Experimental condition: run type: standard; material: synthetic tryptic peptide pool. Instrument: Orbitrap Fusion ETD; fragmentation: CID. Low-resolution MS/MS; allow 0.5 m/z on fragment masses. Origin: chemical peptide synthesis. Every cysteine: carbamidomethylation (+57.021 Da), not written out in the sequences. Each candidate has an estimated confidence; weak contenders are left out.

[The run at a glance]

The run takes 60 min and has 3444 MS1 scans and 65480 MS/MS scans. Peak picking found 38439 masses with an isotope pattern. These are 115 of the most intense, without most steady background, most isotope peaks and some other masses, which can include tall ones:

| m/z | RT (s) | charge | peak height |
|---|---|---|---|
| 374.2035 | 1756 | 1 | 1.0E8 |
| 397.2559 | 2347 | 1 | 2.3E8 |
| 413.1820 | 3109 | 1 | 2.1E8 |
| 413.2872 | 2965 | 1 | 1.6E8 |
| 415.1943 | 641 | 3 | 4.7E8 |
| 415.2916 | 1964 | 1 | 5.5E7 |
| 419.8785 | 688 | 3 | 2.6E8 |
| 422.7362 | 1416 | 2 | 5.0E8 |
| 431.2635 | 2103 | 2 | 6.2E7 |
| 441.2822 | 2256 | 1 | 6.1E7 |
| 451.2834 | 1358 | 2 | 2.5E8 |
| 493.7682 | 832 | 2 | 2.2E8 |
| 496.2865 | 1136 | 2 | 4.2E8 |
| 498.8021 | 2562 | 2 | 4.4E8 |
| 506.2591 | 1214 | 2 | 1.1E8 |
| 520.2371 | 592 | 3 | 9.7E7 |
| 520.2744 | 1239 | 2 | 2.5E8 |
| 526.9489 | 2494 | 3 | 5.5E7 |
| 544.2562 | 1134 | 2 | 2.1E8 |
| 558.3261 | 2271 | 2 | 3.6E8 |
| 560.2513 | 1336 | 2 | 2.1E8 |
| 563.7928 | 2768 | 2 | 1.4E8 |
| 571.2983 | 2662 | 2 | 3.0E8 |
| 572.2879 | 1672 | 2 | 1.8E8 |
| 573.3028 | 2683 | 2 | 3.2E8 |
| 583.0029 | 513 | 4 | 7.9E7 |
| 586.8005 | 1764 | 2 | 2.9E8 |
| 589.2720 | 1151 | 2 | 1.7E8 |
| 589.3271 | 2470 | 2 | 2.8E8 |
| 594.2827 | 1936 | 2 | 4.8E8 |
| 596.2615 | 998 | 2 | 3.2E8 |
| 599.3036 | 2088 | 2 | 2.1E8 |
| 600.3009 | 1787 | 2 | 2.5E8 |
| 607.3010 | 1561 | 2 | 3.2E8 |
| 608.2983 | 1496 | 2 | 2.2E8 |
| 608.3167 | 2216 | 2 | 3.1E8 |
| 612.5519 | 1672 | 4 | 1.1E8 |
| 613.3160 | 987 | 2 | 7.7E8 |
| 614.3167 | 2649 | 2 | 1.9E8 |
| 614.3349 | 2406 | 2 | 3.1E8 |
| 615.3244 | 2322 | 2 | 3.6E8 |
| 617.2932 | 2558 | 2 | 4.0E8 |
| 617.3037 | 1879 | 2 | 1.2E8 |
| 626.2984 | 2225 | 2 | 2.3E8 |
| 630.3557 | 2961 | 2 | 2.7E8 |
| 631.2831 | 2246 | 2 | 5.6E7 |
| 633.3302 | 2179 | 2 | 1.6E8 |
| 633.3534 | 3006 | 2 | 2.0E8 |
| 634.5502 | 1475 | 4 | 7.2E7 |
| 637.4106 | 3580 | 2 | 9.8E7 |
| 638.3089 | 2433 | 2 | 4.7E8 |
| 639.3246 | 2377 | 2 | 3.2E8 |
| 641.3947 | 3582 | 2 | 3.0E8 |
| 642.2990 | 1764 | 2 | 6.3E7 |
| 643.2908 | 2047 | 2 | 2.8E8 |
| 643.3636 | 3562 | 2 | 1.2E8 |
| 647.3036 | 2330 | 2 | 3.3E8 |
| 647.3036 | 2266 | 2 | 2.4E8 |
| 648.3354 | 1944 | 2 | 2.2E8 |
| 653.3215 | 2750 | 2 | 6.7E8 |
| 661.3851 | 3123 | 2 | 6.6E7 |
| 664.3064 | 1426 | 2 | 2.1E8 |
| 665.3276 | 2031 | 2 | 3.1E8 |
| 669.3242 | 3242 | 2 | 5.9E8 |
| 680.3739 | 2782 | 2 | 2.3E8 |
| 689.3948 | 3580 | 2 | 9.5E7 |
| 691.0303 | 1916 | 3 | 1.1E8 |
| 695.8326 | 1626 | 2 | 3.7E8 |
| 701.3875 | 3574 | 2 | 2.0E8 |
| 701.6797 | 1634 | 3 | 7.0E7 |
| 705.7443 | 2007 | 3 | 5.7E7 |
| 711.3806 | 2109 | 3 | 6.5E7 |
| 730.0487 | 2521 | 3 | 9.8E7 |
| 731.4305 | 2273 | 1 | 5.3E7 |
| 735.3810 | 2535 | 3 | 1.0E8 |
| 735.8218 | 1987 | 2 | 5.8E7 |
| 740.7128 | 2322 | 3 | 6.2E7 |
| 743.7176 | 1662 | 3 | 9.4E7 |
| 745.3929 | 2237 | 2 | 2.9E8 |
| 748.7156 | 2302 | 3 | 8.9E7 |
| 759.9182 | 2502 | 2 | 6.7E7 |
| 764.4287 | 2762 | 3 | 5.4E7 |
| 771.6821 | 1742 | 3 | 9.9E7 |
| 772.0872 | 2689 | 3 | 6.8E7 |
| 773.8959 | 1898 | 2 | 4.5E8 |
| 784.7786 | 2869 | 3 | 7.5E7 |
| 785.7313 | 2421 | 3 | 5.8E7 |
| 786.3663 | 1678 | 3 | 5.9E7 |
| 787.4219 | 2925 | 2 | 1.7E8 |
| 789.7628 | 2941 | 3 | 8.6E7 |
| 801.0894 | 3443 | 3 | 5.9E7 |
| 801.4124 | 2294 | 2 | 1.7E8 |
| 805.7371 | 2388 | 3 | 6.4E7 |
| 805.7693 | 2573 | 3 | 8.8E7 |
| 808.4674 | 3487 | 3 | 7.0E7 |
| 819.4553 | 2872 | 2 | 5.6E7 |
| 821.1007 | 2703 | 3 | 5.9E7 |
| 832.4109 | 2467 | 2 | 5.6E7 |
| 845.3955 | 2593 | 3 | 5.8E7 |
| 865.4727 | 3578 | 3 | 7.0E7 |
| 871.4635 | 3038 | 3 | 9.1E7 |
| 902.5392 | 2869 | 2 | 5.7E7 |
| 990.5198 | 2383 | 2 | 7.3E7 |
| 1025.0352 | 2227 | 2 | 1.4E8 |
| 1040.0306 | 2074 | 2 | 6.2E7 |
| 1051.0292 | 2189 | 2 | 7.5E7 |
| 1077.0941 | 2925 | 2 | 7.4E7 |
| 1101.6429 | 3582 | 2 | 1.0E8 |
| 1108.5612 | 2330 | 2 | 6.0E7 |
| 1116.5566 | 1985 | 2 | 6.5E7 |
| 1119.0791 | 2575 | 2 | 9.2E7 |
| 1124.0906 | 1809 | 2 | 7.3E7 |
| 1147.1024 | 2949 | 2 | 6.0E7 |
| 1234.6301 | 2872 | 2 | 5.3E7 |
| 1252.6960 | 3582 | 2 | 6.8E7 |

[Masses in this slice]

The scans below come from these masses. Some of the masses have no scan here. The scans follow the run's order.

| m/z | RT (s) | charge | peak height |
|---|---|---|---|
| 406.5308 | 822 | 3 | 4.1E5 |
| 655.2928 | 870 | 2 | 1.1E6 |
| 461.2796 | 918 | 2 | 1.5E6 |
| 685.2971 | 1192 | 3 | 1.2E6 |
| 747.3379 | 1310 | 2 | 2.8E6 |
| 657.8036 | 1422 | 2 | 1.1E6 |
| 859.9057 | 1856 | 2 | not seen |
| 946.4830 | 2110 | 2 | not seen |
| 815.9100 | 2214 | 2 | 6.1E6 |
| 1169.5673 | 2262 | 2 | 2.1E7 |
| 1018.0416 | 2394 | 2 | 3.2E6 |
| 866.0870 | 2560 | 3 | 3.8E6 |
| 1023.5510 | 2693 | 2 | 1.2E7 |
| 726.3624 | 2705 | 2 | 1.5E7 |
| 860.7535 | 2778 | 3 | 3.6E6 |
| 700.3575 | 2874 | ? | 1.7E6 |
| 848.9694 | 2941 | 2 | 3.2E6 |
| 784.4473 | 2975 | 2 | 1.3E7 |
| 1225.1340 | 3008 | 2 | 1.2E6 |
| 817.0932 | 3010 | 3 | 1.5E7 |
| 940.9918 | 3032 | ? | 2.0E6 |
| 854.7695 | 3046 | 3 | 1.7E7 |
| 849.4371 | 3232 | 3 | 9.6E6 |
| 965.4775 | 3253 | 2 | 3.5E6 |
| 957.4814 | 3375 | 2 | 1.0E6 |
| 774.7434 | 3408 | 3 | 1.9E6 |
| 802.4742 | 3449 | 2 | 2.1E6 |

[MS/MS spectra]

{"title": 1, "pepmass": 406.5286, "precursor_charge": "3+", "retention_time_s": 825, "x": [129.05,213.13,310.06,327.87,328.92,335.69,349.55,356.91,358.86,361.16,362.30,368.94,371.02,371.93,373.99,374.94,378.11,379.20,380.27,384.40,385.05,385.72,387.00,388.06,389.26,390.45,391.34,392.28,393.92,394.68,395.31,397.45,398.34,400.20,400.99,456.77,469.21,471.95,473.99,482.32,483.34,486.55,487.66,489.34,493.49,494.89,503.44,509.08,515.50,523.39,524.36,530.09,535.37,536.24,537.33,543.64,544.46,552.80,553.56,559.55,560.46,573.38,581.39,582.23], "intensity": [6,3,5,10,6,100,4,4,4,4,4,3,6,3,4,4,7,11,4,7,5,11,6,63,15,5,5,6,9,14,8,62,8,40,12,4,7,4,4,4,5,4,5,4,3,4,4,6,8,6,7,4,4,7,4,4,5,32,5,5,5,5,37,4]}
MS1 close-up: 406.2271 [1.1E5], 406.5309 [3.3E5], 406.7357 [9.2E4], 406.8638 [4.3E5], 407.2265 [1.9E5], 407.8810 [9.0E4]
Best match: no reliable match

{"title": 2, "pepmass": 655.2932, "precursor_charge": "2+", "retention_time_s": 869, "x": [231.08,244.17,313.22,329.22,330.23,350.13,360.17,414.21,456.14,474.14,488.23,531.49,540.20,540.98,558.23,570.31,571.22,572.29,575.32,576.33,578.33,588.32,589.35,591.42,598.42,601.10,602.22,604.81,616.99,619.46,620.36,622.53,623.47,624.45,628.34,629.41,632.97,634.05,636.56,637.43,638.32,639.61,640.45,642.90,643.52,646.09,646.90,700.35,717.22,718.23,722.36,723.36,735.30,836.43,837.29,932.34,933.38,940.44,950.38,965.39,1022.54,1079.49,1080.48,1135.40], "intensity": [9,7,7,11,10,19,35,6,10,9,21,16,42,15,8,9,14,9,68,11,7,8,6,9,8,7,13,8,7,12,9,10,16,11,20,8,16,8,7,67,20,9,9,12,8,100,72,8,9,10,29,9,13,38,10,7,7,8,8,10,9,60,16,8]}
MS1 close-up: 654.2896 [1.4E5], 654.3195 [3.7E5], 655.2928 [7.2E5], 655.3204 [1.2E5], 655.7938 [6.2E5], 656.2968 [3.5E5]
Best match: TEGGENFSQGQR
ID confidence: secure, 99%
Next best: none
Fragment assignments: 231.08 [b2] | 360.17 [y3] | 456.14 [b5-H2O] | 474.14 [b5] | 488.23 [y4] | 540.20 [y10++] | 558.23 [y5-NH3] | 570.31 [b6-H2O] | 571.22 [b6-NH3] | 575.32 [y5] | 576.33 [y5 isotope] | 588.32 [b6] | 604.81 [y11++] | 646.09 [p-H2O++] | 717.22 [b7-H2O] | 718.23 [b7-NH3] | 722.36 [y6] | 723.36 [y6 isotope] | 735.30 [b7] | 836.43 [y7] | 837.29 [y7 isotope] | 932.34 [b9-H2O] | 950.38 [b9] | 965.39 [y8] | 1022.54 [y9] | 1079.49 [y10] | 1080.48 [y10 isotope] | 1135.40 [b11]

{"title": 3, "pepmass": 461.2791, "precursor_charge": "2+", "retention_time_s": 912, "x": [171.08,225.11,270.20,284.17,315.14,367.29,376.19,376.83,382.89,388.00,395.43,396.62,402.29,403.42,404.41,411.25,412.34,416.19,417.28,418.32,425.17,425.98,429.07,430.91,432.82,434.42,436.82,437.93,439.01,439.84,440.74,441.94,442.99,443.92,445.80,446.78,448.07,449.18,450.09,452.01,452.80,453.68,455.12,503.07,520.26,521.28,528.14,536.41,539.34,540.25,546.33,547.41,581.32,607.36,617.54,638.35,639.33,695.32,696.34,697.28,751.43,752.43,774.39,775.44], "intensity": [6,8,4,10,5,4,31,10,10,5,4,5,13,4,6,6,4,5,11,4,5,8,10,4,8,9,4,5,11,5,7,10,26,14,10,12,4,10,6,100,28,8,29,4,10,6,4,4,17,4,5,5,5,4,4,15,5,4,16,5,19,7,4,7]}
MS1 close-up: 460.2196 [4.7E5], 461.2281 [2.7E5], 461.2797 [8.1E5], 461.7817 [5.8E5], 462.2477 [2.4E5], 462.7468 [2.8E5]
Best match: AVLVHSPAK
ID confidence: secure, 99%
Next best: none
Fragment assignments: 171.08 [b2] | 284.17 [b3] | 315.14 [y3] | 376.19 [y7++] | 402.29 [y4] | 403.42 [y4 isotope] | 425.98 [y8++] | 452.01 [p-H2O++] | 520.26 [b5] | 539.34 [y5] | 540.25 [y5 isotope] | 607.36 [b6] | 638.35 [y6] | 639.33 [y6 isotope] | 751.43 [y7] | 752.43 [y7 isotope] | 775.44 [b8]

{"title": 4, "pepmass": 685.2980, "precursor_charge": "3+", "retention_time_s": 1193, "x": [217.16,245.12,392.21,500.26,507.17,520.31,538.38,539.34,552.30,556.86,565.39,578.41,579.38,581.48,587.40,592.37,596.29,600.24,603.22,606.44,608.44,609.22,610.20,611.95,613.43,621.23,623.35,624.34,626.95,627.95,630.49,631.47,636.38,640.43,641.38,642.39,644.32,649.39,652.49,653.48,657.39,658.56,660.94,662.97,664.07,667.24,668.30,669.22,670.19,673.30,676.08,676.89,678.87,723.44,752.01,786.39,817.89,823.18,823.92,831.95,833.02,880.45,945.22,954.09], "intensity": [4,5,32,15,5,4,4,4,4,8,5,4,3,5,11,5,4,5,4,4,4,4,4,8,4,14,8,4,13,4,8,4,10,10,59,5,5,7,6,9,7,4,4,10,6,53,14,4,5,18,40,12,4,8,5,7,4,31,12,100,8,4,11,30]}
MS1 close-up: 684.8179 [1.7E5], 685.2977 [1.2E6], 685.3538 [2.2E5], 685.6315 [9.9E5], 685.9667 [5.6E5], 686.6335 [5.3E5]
Best match: QASQHHGASPGAGTSAGCPFE
ID confidence: probable, 90%
Next best: none
Fragment assignments: 392.21 [y3] | 565.39 [b12++] | 587.40 [b19+++] | 644.32 [b14++] | 723.44 [b16++] | 831.95 [b18++] | 880.45 [b19++] | 954.09 [b20++]

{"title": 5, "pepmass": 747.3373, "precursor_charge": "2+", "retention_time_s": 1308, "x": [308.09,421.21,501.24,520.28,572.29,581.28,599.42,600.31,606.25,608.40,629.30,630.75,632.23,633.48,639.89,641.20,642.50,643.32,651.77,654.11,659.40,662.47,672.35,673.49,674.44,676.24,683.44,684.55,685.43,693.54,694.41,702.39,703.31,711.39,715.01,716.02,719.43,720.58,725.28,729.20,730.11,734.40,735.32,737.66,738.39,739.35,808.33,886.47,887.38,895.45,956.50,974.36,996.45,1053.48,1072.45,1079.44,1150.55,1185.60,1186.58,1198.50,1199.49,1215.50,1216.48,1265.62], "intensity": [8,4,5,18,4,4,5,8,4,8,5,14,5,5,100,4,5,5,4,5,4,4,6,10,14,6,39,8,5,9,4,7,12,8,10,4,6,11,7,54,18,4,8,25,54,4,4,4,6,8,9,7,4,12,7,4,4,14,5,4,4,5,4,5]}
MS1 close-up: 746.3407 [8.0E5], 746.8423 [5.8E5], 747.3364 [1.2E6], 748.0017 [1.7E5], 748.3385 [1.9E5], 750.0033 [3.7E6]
Best match: GASPGAGTSAGCPFEK
ID confidence: secure, 99%
Next best: none
Fragment assignments: 520.28 [y4] | 581.28 [b8-H2O] | 599.42 [b8] | 630.75 [y13-H2O++] | 639.89 [y13++] | 674.44 [y14-H2O++] | 683.44 [y14++] | 738.39 [p-H2O++] | 808.33 [y7] | 895.45 [y8] | 956.50 [b12-H2O] | 974.36 [b12] | 996.45 [y9] | 1053.48 [y10]

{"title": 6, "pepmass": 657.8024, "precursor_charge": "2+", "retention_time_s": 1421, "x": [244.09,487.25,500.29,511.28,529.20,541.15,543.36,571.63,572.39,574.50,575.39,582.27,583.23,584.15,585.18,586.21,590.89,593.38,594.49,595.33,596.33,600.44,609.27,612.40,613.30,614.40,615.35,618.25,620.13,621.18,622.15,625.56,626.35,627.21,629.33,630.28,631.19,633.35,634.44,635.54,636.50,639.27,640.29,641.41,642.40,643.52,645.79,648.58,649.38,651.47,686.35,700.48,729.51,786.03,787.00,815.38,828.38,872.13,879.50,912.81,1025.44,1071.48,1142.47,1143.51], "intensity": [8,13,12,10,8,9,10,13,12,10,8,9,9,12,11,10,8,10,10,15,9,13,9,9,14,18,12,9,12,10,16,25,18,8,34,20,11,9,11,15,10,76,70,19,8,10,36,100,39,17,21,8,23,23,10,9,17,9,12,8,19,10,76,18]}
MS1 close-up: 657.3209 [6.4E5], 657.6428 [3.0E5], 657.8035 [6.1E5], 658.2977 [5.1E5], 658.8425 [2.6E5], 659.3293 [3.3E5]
Best match: M[Oxidation]AAPLEAQDQAPG
ID confidence: secure, 99%
Next best: none
Fragment assignments: 244.09 [y3] | 487.25 [y5] | 500.29 [b5] | 629.33 [b6] | 648.58 [p-H2O++] | 686.35 [y7] | 700.48 [b7] | 815.38 [y8] | 828.38 [b8] | 1025.44 [y10] | 1071.48 [b10] | 1142.47 [b11] | 1143.51 [b11 isotope]

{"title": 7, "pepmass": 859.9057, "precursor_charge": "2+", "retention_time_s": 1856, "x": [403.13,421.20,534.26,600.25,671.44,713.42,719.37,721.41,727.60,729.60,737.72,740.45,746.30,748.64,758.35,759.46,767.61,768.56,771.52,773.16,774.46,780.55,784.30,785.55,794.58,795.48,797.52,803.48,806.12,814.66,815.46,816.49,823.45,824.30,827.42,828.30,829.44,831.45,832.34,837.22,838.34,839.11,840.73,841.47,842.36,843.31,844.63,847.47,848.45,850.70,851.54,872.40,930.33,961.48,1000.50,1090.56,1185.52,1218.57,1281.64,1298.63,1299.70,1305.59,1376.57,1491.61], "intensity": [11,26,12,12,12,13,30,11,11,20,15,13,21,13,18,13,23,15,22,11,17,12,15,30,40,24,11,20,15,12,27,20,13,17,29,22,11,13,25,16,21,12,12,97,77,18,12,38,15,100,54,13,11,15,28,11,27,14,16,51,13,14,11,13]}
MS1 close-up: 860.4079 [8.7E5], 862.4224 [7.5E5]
Best match: NLDASKENGAGQICEL
ID confidence: secure, 99%
Next best: none
Fragment assignments: 421.20 [y3] | 534.26 [y4] | 719.37 [y6] | 740.45 [b7-H2O] | 758.35 [b7] | 794.58 [b15++] | 847.47 [y8] | 848.45 [y8 isotope] | 850.70 [p-H2O++] | 872.40 [b8] | 961.48 [y9] | 1000.50 [b10] | 1090.56 [y10] | 1185.52 [b12] | 1218.57 [y11] | 1281.64 [b13-NH3] | 1298.63 [b13] | 1299.70 [b13 isotope] | 1305.59 [y12] | 1376.57 [y13] | 1491.61 [y14]

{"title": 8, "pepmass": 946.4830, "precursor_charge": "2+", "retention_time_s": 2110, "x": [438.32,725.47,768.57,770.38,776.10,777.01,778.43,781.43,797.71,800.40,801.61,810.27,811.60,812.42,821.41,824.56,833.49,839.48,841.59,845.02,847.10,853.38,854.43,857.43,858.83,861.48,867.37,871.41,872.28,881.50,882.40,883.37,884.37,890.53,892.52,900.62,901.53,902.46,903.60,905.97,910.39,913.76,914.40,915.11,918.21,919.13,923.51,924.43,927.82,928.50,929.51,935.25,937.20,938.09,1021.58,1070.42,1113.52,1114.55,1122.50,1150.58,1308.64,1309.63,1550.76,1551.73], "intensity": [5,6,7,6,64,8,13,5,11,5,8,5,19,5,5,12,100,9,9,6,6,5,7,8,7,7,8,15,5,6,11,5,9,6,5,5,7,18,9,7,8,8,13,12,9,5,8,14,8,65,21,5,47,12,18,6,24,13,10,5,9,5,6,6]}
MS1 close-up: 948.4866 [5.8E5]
Best match: PSGVPCGDIKRENGIHR
ID confidence: probable, 90%
Next best: none
Fragment assignments: 438.32 [b5] | 725.47 [y6] | 770.38 [b8] | 776.10 [y13++] | 854.43 [y15++] | 881.50 [y7] | 937.20 [p-H2O++] | 1122.50 [y9] | 1150.58 [b11-NH3]

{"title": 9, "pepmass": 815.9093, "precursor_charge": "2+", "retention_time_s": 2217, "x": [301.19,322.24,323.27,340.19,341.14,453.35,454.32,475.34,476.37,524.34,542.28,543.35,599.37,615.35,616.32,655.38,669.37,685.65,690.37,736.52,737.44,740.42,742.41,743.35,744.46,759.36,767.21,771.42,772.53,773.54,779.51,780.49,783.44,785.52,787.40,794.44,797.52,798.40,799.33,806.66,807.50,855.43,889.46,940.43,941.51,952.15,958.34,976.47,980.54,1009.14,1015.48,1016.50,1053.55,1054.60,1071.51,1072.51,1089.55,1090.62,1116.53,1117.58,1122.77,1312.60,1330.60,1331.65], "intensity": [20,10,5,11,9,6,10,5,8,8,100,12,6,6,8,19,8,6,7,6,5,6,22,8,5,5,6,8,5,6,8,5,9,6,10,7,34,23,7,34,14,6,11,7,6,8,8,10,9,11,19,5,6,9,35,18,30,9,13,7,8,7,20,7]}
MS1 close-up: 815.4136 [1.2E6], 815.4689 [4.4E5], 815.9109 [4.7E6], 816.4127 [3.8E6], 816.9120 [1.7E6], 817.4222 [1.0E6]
Best match: SAENLTCLSLPGSPGK
ID confidence: secure, 99%
Next best: none
Fragment assignments: 301.19 [y3] | 524.34 [y6-H2O] | 542.28 [y6] | 543.35 [y6 isotope] | 599.37 [b6-NH3] | 615.35 [y12++] | 616.32 [b6] | 655.38 [y7] | 742.41 [y8] | 743.35 [y8 isotope] | 759.36 [b7-NH3] | 806.66 [p-H2O++] | 855.43 [y9] | 889.46 [b8] | 958.34 [b9-H2O] | 976.47 [b9] | 1015.48 [y10] | 1016.50 [y10 isotope] | 1071.51 [b10-H2O] | 1089.55 [b10] | 1090.62 [b10 isotope] | 1116.53 [y11] | 1117.58 [y11 isotope] | 1312.60 [b13-H2O] | 1330.60 [b13] | 1331.65 [b13 isotope]

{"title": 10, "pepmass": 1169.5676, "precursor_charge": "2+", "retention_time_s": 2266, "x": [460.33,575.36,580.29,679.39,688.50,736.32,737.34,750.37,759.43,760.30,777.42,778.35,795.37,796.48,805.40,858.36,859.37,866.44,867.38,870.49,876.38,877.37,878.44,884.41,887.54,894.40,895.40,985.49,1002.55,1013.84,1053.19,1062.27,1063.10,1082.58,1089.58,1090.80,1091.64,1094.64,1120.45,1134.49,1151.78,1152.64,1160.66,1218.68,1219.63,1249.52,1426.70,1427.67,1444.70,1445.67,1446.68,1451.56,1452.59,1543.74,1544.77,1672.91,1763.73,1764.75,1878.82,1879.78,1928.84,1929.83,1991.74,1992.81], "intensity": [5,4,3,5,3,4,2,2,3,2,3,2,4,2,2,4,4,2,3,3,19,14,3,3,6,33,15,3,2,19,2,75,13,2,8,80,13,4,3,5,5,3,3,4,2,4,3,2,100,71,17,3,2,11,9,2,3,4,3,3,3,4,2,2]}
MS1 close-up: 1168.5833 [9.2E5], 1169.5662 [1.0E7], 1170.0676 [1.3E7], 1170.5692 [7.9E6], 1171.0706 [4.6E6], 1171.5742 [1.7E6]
Best match: ASGPPPCQVPEESDQALDLSLK
ID confidence: secure, 99%
Next best: none
Fragment assignments: 460.33 [y4] | 575.36 [y5] | 688.50 [y6] | 759.43 [y7] | 760.30 [y7 isotope] | 777.42 [b8-H2O] | 795.37 [b8] | 796.48 [b8 isotope] | 866.44 [a9] | 870.49 [y8-NH3] | 876.38 [b9-H2O] | 887.54 [y8] | 894.40 [b9] | 895.40 [b9 isotope] | 985.49 [y9-NH3] | 1002.55 [y9] | 1013.84 [y18++] | 1062.27 [y19++] | 1089.58 [y10] | 1090.80 [y20++] | 1120.45 [b11] | 1160.66 [p-H2O++] | 1218.68 [y11] | 1219.63 [y11 isotope] | 1249.52 [b12] | 1426.70 [y13-H2O] | 1444.70 [y13] | 1445.67 [y13 isotope] | 1451.56 [b14] | 1452.59 [b14 isotope] | 1543.74 [y14] | 1544.77 [y14 isotope] | 1763.73 [b17] | 1878.82 [b18] | 1879.78 [b18 isotope] | 1928.84 [y17] | 1929.83 [y17 isotope]

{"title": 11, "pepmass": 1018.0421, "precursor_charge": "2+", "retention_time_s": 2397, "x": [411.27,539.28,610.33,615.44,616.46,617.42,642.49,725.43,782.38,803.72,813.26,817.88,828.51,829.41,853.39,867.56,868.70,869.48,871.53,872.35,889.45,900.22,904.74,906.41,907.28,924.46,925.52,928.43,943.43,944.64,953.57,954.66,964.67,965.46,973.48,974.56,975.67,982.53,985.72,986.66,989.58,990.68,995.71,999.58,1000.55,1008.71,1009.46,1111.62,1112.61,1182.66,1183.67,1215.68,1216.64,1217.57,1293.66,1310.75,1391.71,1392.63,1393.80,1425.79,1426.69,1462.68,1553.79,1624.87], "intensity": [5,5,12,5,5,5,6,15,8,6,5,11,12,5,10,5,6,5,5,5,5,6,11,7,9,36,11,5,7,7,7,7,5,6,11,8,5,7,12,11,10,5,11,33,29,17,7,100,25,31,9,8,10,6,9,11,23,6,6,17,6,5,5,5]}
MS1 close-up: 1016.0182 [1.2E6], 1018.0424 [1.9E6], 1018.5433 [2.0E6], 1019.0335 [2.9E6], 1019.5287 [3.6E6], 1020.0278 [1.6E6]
Best match: APLEAQDQAPGEGEGLLIVK
ID confidence: probable, 90%
Next best: none
Fragment assignments: 411.27 [b4] | 610.33 [b6] | 642.49 [y6] | 725.43 [b7] | 828.51 [y8] | 829.41 [y8 isotope] | 853.39 [b8] | 906.41 [b9-H2O] | 924.46 [b9] | 925.52 [b9 isotope] | 973.48 [y19-H2O++] | 982.53 [y19++] | 1111.62 [y11] | 1112.61 [y11 isotope] | 1182.66 [y12] | 1183.67 [y12 isotope] | 1293.66 [y13-NH3] | 1310.75 [y13] | 1425.79 [y14] | 1426.69 [y14 isotope] | 1553.79 [y15] | 1624.87 [y16]

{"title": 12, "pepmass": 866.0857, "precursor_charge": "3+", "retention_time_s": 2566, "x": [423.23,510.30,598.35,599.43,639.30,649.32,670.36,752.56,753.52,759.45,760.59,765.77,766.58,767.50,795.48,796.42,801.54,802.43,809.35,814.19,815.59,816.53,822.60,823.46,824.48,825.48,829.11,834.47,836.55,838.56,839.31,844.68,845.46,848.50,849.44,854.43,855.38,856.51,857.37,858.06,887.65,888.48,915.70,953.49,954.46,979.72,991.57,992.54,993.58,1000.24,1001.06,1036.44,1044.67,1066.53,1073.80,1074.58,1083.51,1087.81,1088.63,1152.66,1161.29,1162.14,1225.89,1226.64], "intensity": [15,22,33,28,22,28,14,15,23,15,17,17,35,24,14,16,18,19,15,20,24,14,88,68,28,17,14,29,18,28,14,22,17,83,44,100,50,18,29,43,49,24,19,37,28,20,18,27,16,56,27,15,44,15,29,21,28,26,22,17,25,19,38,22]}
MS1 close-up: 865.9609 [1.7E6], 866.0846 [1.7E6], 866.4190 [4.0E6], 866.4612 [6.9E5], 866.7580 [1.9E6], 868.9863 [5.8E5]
Best match: SHLIFPQPNYADM[Oxidation]LVSQESFEK
ID confidence: secure, 99%
Next best: none
Fragment assignments: 423.23 [y3] | 510.30 [y4] | 598.35 [b5] | 639.30 [y5] | 822.60 [b14++] | 854.43 [y7] | 855.38 [y7 isotope] | 887.65 [y15++] | 915.70 [b16++] | 953.49 [y8] | 954.46 [y8 isotope] | 979.72 [b17++] | 1000.24 [y17++] | 1066.53 [y9] | 1073.80 [y18++] | 1087.81 [b19++] | 1161.29 [b20++] | 1225.89 [b21++]

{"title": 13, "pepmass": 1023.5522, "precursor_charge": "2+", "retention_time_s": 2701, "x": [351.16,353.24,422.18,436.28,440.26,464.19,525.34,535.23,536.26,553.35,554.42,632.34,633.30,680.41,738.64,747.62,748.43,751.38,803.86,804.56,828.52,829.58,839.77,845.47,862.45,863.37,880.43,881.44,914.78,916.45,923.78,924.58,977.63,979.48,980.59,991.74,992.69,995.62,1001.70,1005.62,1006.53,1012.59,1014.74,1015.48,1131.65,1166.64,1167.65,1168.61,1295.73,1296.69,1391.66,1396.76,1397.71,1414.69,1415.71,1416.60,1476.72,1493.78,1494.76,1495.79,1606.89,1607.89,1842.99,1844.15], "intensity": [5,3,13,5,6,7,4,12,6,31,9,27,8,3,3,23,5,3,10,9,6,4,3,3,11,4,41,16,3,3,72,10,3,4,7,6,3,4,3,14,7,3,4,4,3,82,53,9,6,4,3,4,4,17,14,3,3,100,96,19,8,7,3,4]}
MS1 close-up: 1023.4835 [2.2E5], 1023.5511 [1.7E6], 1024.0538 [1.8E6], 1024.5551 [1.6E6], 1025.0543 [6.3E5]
Best match: EAPAALPTEPGPSPVPAFLGK
ID confidence: secure, 99%
Next best: none
Fragment assignments: 351.16 [b4-H2O] | 422.18 [b5-H2O] | 440.26 [b5] | 464.19 [y4] | 525.34 [a6] | 535.23 [b6-H2O or y5] | 553.35 [b6] | 554.42 [b6 isotope] | 632.34 [y6 or b7-H2O] | 747.62 [y15++] | 751.38 [b8] | 803.86 [y16++] | 828.52 [y8] | 829.58 [y8 isotope] | 862.45 [b9-H2O] | 880.43 [b9] | 881.44 [b9 isotope] | 923.78 [y19++] | 995.62 [y10-NH3] | 1012.59 [y10] | 1014.74 [p-H2O++] | 1131.65 [b12] | 1166.64 [y12] | 1167.65 [y12 isotope] | 1295.73 [y13] | 1296.69 [y13 isotope] | 1397.71 [b15-NH3] | 1414.69 [b15] | 1415.71 [b15 isotope] | 1476.72 [y15-NH3] | 1493.78 [y15] | 1494.76 [y15 isotope] | 1606.89 [y16] | 1607.89 [y16 isotope] | 1842.99 [b19]

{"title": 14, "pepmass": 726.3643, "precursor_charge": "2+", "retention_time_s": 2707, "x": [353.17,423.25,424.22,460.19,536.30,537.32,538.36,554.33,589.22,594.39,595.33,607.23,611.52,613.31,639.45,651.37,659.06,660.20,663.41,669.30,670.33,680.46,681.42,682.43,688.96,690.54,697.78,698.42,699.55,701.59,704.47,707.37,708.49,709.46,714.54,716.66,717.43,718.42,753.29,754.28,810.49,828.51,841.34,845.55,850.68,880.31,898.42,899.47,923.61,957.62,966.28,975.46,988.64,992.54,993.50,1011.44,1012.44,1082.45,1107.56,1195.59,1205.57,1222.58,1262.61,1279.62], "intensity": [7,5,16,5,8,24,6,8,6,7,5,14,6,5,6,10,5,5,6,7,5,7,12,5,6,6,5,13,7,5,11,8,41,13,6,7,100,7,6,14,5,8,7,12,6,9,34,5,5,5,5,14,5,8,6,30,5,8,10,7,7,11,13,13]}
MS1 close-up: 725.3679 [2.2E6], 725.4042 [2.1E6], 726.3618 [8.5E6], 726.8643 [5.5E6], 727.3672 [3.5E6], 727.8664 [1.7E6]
Best match: QKLALGSFFDDGPG
ID confidence: secure, 99%
Next best: none
Fragment assignments: 353.17 [b3-NH3] | 423.25 [b4-H2O] | 424.22 [b4-NH3] | 460.19 [y5] | 536.30 [b5-H2O] | 537.32 [b5-NH3] | 538.36 [b5-NH3 isotope] | 554.33 [b5] | 589.22 [y6-H2O] | 594.39 [b6-NH3] | 607.23 [y6] | 611.52 [b6] | 680.46 [b7-H2O] | 681.42 [b7-NH3] | 682.43 [b7-NH3 isotope] | 698.42 [b7] | 699.55 [b7 isotope] | 717.43 [p-H2O++] | 754.28 [y7] | 828.51 [b8-NH3] | 841.34 [y8] | 845.55 [b8] | 880.31 [y9-H2O] | 898.42 [y9] | 899.47 [y9 isotope] | 975.46 [b9-NH3] | 992.54 [b9] | 1011.44 [y10] | 1012.44 [y10 isotope] | 1082.45 [y11] | 1107.56 [b10] | 1195.59 [y12] | 1205.57 [b11-NH3] | 1222.58 [b11] | 1262.61 [b12-NH3] | 1279.62 [b12]

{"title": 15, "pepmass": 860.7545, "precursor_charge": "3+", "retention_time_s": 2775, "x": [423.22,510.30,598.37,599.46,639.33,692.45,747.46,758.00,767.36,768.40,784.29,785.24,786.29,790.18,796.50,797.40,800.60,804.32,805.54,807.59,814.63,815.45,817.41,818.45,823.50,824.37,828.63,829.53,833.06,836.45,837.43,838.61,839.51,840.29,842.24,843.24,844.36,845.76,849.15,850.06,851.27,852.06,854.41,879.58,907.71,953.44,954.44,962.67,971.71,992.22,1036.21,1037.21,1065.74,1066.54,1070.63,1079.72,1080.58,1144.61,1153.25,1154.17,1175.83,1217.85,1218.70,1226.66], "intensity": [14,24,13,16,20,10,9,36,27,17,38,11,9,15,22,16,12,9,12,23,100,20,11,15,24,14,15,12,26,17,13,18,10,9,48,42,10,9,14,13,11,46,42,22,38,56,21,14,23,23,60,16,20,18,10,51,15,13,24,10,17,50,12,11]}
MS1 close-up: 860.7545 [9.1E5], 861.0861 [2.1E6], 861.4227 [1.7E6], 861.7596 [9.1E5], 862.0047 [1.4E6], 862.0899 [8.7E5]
Relative to scan 12, the neutral mass is about 15.99 Da lighter. The peaks in common include that scan's b5, y3, y4, y5, y7, y8 and y9. Shifted by that mass, divided by the ion's charge: that scan's b14++ to 814.63, b16++ to 907.71, b17++ to 971.71, b19++ to 1079.72, b20++ to 1153.25.
Best match: SHLIFPQPNYADMLVSQESFEK
ID confidence: secure, 99%
Next best: none
Fragment assignments: 423.22 [y3] | 510.30 [y4] | 598.37 [b5] | 599.46 [b10++ or y10++] | 639.33 [y5] | 692.45 [y12++ or b12++] | 758.00 [b13++] | 767.36 [y6] | 768.40 [y6 isotope] | 805.54 [b14-H2O++ or b7-H2O] | 814.63 [b14++] | 823.50 [b7] | 824.37 [b7 isotope] | 854.41 [y7] | 879.58 [y15++] | 907.71 [b16++] | 953.44 [y8] | 954.44 [y8 isotope] | 962.67 [b17-H2O++] | 971.71 [b17++] | 992.22 [y17++] | 1036.21 [b18++] | 1065.74 [y18++] | 1066.54 [y9] | 1079.72 [b19++] | 1153.25 [b20++] | 1217.85 [b21++]

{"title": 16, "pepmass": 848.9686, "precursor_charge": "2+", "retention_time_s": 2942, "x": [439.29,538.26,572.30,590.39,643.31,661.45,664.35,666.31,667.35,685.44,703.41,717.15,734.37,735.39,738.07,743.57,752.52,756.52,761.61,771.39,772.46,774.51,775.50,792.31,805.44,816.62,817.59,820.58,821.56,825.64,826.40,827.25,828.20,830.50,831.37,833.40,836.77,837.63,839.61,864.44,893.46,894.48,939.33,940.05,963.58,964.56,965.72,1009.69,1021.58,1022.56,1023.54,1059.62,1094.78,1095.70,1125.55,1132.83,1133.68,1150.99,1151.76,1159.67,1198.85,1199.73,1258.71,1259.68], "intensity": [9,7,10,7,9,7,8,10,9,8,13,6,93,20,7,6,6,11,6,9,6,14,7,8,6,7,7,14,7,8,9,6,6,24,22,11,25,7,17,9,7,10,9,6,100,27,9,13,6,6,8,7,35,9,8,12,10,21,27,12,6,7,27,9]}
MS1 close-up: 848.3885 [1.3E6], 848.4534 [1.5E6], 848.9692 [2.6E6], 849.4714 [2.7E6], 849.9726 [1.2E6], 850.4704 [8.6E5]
Best match: IALTHGASLVPVVSFGE
ID confidence: secure, 99%
Next best: none
Fragment assignments: 439.29 [y4] | 538.26 [y5] | 664.35 [b7] | 734.37 [y7] | 735.39 [y7 isotope] | 833.40 [y8] | 864.44 [b9] | 963.58 [b10] | 964.56 [b10 isotope] | 1159.67 [b12] | 1258.71 [b13] | 1259.68 [b13 isotope]

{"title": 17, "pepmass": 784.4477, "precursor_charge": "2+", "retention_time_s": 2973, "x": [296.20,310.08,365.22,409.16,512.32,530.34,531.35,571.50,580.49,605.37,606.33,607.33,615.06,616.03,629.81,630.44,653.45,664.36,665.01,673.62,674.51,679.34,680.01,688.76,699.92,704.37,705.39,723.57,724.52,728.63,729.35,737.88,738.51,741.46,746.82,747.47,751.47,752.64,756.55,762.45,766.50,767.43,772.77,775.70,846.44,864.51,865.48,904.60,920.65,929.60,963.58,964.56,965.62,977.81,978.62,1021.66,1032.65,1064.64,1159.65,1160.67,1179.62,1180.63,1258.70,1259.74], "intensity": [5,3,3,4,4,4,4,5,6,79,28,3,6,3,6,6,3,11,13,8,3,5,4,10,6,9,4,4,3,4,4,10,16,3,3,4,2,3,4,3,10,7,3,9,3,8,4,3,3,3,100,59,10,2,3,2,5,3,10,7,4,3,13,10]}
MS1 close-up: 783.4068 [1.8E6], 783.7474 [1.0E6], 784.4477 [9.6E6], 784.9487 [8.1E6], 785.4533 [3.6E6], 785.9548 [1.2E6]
Relative to scan 16, this peptide measures about 129.04 Da lighter. Recurring here: scan 16's b7, b9, b10, b12 and b13. Shifted by that mass: scan 16's y4 to 310.08 (y3 here), y5 to 409.16 (y4 here), y7 to 605.37 (y6 here), y8 to 704.37 (y7 here).
Best match: IALTHGASLVPVVSFG
ID confidence: secure, 99%
Next best: none
Fragment assignments: 310.08 [y3] | 409.16 [y4] | 605.37 [y6] | 606.33 [y6 isotope] | 664.36 [b7] | 704.37 [y7] | 705.39 [y7 isotope] | 737.88 [b15-H2O++] | 751.47 [b8] | 775.70 [p-H2O++] | 846.44 [b9-H2O] | 864.51 [b9] | 865.48 [b9 isotope] | 904.60 [y9] | 963.58 [b10] | 964.56 [b10 isotope] | 1159.65 [b12] | 1160.67 [b12 isotope] | 1258.70 [b13] | 1259.74 [b13 isotope]

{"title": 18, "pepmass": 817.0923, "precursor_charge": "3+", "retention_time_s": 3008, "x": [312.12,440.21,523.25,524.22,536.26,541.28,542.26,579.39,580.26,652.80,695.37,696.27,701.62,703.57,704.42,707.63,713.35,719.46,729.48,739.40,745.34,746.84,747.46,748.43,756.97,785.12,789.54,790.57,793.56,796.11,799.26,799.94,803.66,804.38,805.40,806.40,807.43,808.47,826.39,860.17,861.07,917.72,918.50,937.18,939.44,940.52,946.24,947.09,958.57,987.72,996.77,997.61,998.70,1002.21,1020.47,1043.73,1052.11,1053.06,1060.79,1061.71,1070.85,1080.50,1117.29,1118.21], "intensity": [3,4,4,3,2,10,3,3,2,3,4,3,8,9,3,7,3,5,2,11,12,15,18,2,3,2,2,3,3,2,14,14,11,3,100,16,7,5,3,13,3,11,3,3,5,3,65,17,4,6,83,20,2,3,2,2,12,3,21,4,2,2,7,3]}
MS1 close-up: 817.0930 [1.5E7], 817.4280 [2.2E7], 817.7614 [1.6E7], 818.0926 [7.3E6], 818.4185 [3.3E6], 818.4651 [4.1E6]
Best match: ESLQTGDLLSTFHTISPSFQLK
ID confidence: secure, 99%
Next best: none
Fragment assignments: 440.21 [b4-H2O] | 541.28 [b5-H2O] | 703.57 [y12++] | 713.35 [b7-H2O] | 719.46 [y6] | 739.40 [y20-H2O+++ or y20-NH3+++] | 745.34 [y20+++] | 746.84 [y13++] | 803.66 [y14++] | 826.39 [b8-H2O] | 860.17 [y15++] | 917.72 [y16++] | 939.44 [b9-H2O] | 946.24 [y17++] | 996.77 [y18++] | 1020.47 [y9] | 1060.79 [y19++] | 1117.29 [y20++]

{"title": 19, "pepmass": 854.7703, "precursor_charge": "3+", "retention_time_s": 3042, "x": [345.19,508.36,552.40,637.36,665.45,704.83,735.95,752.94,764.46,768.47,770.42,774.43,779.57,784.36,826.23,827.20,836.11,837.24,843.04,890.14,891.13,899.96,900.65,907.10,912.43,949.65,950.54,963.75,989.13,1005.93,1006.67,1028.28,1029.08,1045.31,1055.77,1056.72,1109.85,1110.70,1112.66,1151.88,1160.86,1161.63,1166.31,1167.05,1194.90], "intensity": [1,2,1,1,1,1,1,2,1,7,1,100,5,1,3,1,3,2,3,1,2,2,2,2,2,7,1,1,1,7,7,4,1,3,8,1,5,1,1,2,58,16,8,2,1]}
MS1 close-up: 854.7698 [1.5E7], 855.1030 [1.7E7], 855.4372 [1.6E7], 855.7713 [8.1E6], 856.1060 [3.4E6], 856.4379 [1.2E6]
Best match: LEPLVLVQLSEHYEQM[Oxidation]EYLGR
ID confidence: secure, 99%
Next best: none
Fragment assignments: 774.43 [y19+++] | 779.57 [y12++] | 826.23 [b14++] | 836.11 [y13++] | 899.96 [y14++] | 949.65 [y15++] | 1028.28 [b17++] | 1055.77 [y17++] | 1109.85 [b18++] | 1160.86 [y19++] | 1166.31 [b19++]

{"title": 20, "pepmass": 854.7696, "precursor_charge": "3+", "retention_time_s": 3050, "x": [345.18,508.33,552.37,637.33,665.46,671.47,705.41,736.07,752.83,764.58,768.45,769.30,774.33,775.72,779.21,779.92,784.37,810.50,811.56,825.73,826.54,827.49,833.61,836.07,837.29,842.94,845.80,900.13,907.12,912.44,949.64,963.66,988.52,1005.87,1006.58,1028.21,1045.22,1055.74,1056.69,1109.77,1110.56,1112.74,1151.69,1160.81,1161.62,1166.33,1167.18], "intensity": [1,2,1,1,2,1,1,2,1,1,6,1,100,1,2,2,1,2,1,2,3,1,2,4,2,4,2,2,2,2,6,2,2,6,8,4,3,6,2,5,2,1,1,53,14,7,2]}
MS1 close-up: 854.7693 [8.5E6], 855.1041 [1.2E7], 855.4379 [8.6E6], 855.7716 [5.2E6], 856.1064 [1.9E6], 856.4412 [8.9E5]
The same precursor as scan 19 and at about the same time. Shared peaks include scan 19's b18++, b19++, y13++, y14++, y15++, y17++, y19++ and y19+++.
Best match: LEPLVLVQLSEHYEQM[Oxidation]EYLGR
ID confidence: secure, 99%
Next best: none
Fragment assignments: 508.33 [y4] | 774.33 [y19+++] | 836.07 [y13++] | 900.13 [y14++] | 949.64 [y15++] | 1028.21 [b17++] | 1055.74 [y17++] | 1109.77 [b18++] | 1160.81 [y19++] | 1166.33 [b19++]

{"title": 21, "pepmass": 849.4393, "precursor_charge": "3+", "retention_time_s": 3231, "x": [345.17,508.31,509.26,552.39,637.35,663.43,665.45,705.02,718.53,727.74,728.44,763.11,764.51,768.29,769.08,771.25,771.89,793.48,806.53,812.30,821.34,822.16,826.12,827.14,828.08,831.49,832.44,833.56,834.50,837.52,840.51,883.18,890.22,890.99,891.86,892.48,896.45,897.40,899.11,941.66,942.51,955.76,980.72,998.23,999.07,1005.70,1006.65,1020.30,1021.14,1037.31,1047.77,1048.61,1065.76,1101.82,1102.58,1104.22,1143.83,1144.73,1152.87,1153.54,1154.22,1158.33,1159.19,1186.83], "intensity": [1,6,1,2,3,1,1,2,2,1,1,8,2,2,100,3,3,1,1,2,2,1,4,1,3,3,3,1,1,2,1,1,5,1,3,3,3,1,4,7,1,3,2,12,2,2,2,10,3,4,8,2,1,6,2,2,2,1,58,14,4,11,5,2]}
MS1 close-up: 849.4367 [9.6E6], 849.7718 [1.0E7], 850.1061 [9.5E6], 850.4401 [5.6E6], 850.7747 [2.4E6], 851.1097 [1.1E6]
Against scan 20, this peptide measures about 15.99 Da lighter. Recurring here: scan 20's y4. Shifted by that mass, divided by the ion's charge: scan 20's b17++ to 1020.30, b18++ to 1101.82, b19++ to 1158.33, y13++ to 828.08, y14++ to 891.86.
Best match: LEPLVLVQLSEHYEQMEYLGR
ID confidence: secure, 99%
Next best: none
Fragment assignments: 508.31 [y4] | 509.26 [y4 isotope] | 637.35 [y5] | 769.08 [y19+++] | 771.25 [y12++] | 826.12 [b14++] | 828.08 [y13++] | 890.22 [b15++] | 891.86 [y14++] | 892.48 [b8] | 896.45 [y7] | 897.40 [y7 isotope] | 941.66 [y15++] | 955.76 [b16++] | 998.23 [y16++] | 1020.30 [b17++] | 1047.77 [y17++] | 1101.82 [b18++] | 1152.87 [y19++] | 1158.33 [b19++]

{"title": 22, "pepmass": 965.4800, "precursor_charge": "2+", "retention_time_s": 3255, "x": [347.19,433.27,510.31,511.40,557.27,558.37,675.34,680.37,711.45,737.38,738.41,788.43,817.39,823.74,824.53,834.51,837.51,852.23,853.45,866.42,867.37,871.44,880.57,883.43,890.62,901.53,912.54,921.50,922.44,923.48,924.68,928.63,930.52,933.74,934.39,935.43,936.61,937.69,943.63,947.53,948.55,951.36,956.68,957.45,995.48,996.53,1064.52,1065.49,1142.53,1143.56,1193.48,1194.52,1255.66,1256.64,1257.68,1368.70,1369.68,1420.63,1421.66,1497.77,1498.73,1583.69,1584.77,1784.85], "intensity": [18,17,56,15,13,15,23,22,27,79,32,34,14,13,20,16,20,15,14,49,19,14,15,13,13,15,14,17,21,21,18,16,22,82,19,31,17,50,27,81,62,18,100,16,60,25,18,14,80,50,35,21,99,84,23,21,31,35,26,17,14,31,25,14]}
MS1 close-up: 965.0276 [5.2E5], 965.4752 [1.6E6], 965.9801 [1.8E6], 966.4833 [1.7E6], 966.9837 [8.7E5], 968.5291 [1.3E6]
Best match: FGLDEILM[Oxidation]EEGGIYSLK
ID confidence: secure, 99%
Next best: none
Fragment assignments: 347.19 [y3] | 433.27 [b4] | 510.31 [y4] | 511.40 [y4 isotope] | 675.34 [b6] | 680.37 [y6] | 737.38 [y7] | 738.41 [y7 isotope] | 788.43 [b7] | 866.42 [y8] | 867.37 [y8 isotope] | 935.43 [b8] | 936.61 [b8 isotope] | 956.68 [p-H2O++] | 995.48 [y9] | 996.53 [y9 isotope] | 1064.52 [b9] | 1065.49 [b9 isotope] | 1142.53 [y10] | 1143.56 [y10 isotope] | 1193.48 [b10] | 1194.52 [b10 isotope] | 1255.66 [y11] | 1256.64 [y11 isotope] | 1368.70 [y12] | 1420.63 [b13] | 1421.66 [b13 isotope] | 1497.77 [y13] | 1498.73 [y13 isotope] | 1583.69 [b14] | 1584.77 [b14 isotope]

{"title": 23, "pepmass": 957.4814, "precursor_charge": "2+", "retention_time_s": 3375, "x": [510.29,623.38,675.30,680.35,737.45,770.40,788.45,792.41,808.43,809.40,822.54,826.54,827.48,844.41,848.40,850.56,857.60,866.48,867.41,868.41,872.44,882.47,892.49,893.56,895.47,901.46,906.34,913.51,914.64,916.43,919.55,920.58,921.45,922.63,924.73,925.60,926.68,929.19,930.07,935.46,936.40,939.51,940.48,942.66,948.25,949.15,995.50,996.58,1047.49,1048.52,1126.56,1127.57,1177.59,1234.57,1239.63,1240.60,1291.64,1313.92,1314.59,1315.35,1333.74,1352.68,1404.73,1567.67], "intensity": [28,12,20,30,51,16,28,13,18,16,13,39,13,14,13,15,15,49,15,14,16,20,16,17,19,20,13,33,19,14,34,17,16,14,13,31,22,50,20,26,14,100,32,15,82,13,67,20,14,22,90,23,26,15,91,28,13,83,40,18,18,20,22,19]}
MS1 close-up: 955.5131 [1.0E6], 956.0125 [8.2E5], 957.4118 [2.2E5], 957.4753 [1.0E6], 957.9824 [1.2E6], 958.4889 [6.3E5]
Against scan 22, the neutral mass is about 16.00 Da lighter. The peaks in common include that scan's b6, b7, y4, y6, y7, y8 and y9. Moved by the same mass: scan 22's b8 to 919.55, b9 to 1048.52, b10 to 1177.59, b13 to 1404.73, b14 to 1567.67.
Best match: FGLDEILMEEGGIYSLK
ID confidence: secure, 99%
Next best: none
Fragment assignments: 510.29 [y4] | 623.38 [y5] | 675.30 [b6] | 680.35 [y6] | 737.45 [y7] | 770.40 [b7-H2O] | 788.45 [b7] | 866.48 [y8] | 867.41 [y8 isotope] | 901.46 [b8-H2O] | 919.55 [b8] | 920.58 [b8 isotope] | 948.25 [p-H2O++] | 995.50 [y9] | 996.58 [y9 isotope] | 1048.52 [b9] | 1126.56 [y10] | 1127.57 [y10 isotope] | 1177.59 [b10] | 1234.57 [b11] | 1239.63 [y11] | 1240.60 [y11 isotope] | 1291.64 [b12] | 1352.68 [y12] | 1404.73 [b13] | 1567.67 [b14]

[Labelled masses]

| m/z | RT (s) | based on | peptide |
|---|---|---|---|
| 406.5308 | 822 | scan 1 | no label |
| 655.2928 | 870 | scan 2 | TEGGENFSQGQR |
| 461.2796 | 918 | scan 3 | AVLVHSPAK |
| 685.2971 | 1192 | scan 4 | QASQHHGASPGAGTSAGCPFE |
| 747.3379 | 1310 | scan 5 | GASPGAGTSAGCPFEK |
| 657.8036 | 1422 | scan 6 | M[Oxidation]AAPLEAQDQAPG |
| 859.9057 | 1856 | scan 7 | NLDASKENGAGQICEL |
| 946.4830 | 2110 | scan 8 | PSGVPCGDIKRENGIHR |
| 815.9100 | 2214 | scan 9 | SAENLTCLSLPGSPGK |
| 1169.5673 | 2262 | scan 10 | ASGPPPCQVPEESDQALDLSLK |
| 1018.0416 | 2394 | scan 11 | APLEAQDQAPGEGEGLLIVK |
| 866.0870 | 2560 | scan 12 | SHLIFPQPNYADM[Oxidation]LVSQESFEK |
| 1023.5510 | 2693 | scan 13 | EAPAALPTEPGPSPVPAFLGK |
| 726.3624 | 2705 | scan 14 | QKLALGSFFDDGPG |
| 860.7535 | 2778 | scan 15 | SHLIFPQPNYADMLVSQESFEK |
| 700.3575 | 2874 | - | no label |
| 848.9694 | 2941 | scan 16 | IALTHGASLVPVVSFGE |
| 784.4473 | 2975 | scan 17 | IALTHGASLVPVVSFG |
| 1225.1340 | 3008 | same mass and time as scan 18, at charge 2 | ESLQTGDLLSTFHTISPSFQLK |
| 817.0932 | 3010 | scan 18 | ESLQTGDLLSTFHTISPSFQLK |
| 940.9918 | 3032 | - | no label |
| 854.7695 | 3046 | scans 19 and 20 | LEPLVLVQLSEHYEQM[Oxidation]EYLGR |
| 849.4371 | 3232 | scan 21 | LEPLVLVQLSEHYEQMEYLGR |
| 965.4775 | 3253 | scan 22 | FGLDEILM[Oxidation]EEGGIYSLK |
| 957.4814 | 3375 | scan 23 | FGLDEILMEEGGIYSLK |
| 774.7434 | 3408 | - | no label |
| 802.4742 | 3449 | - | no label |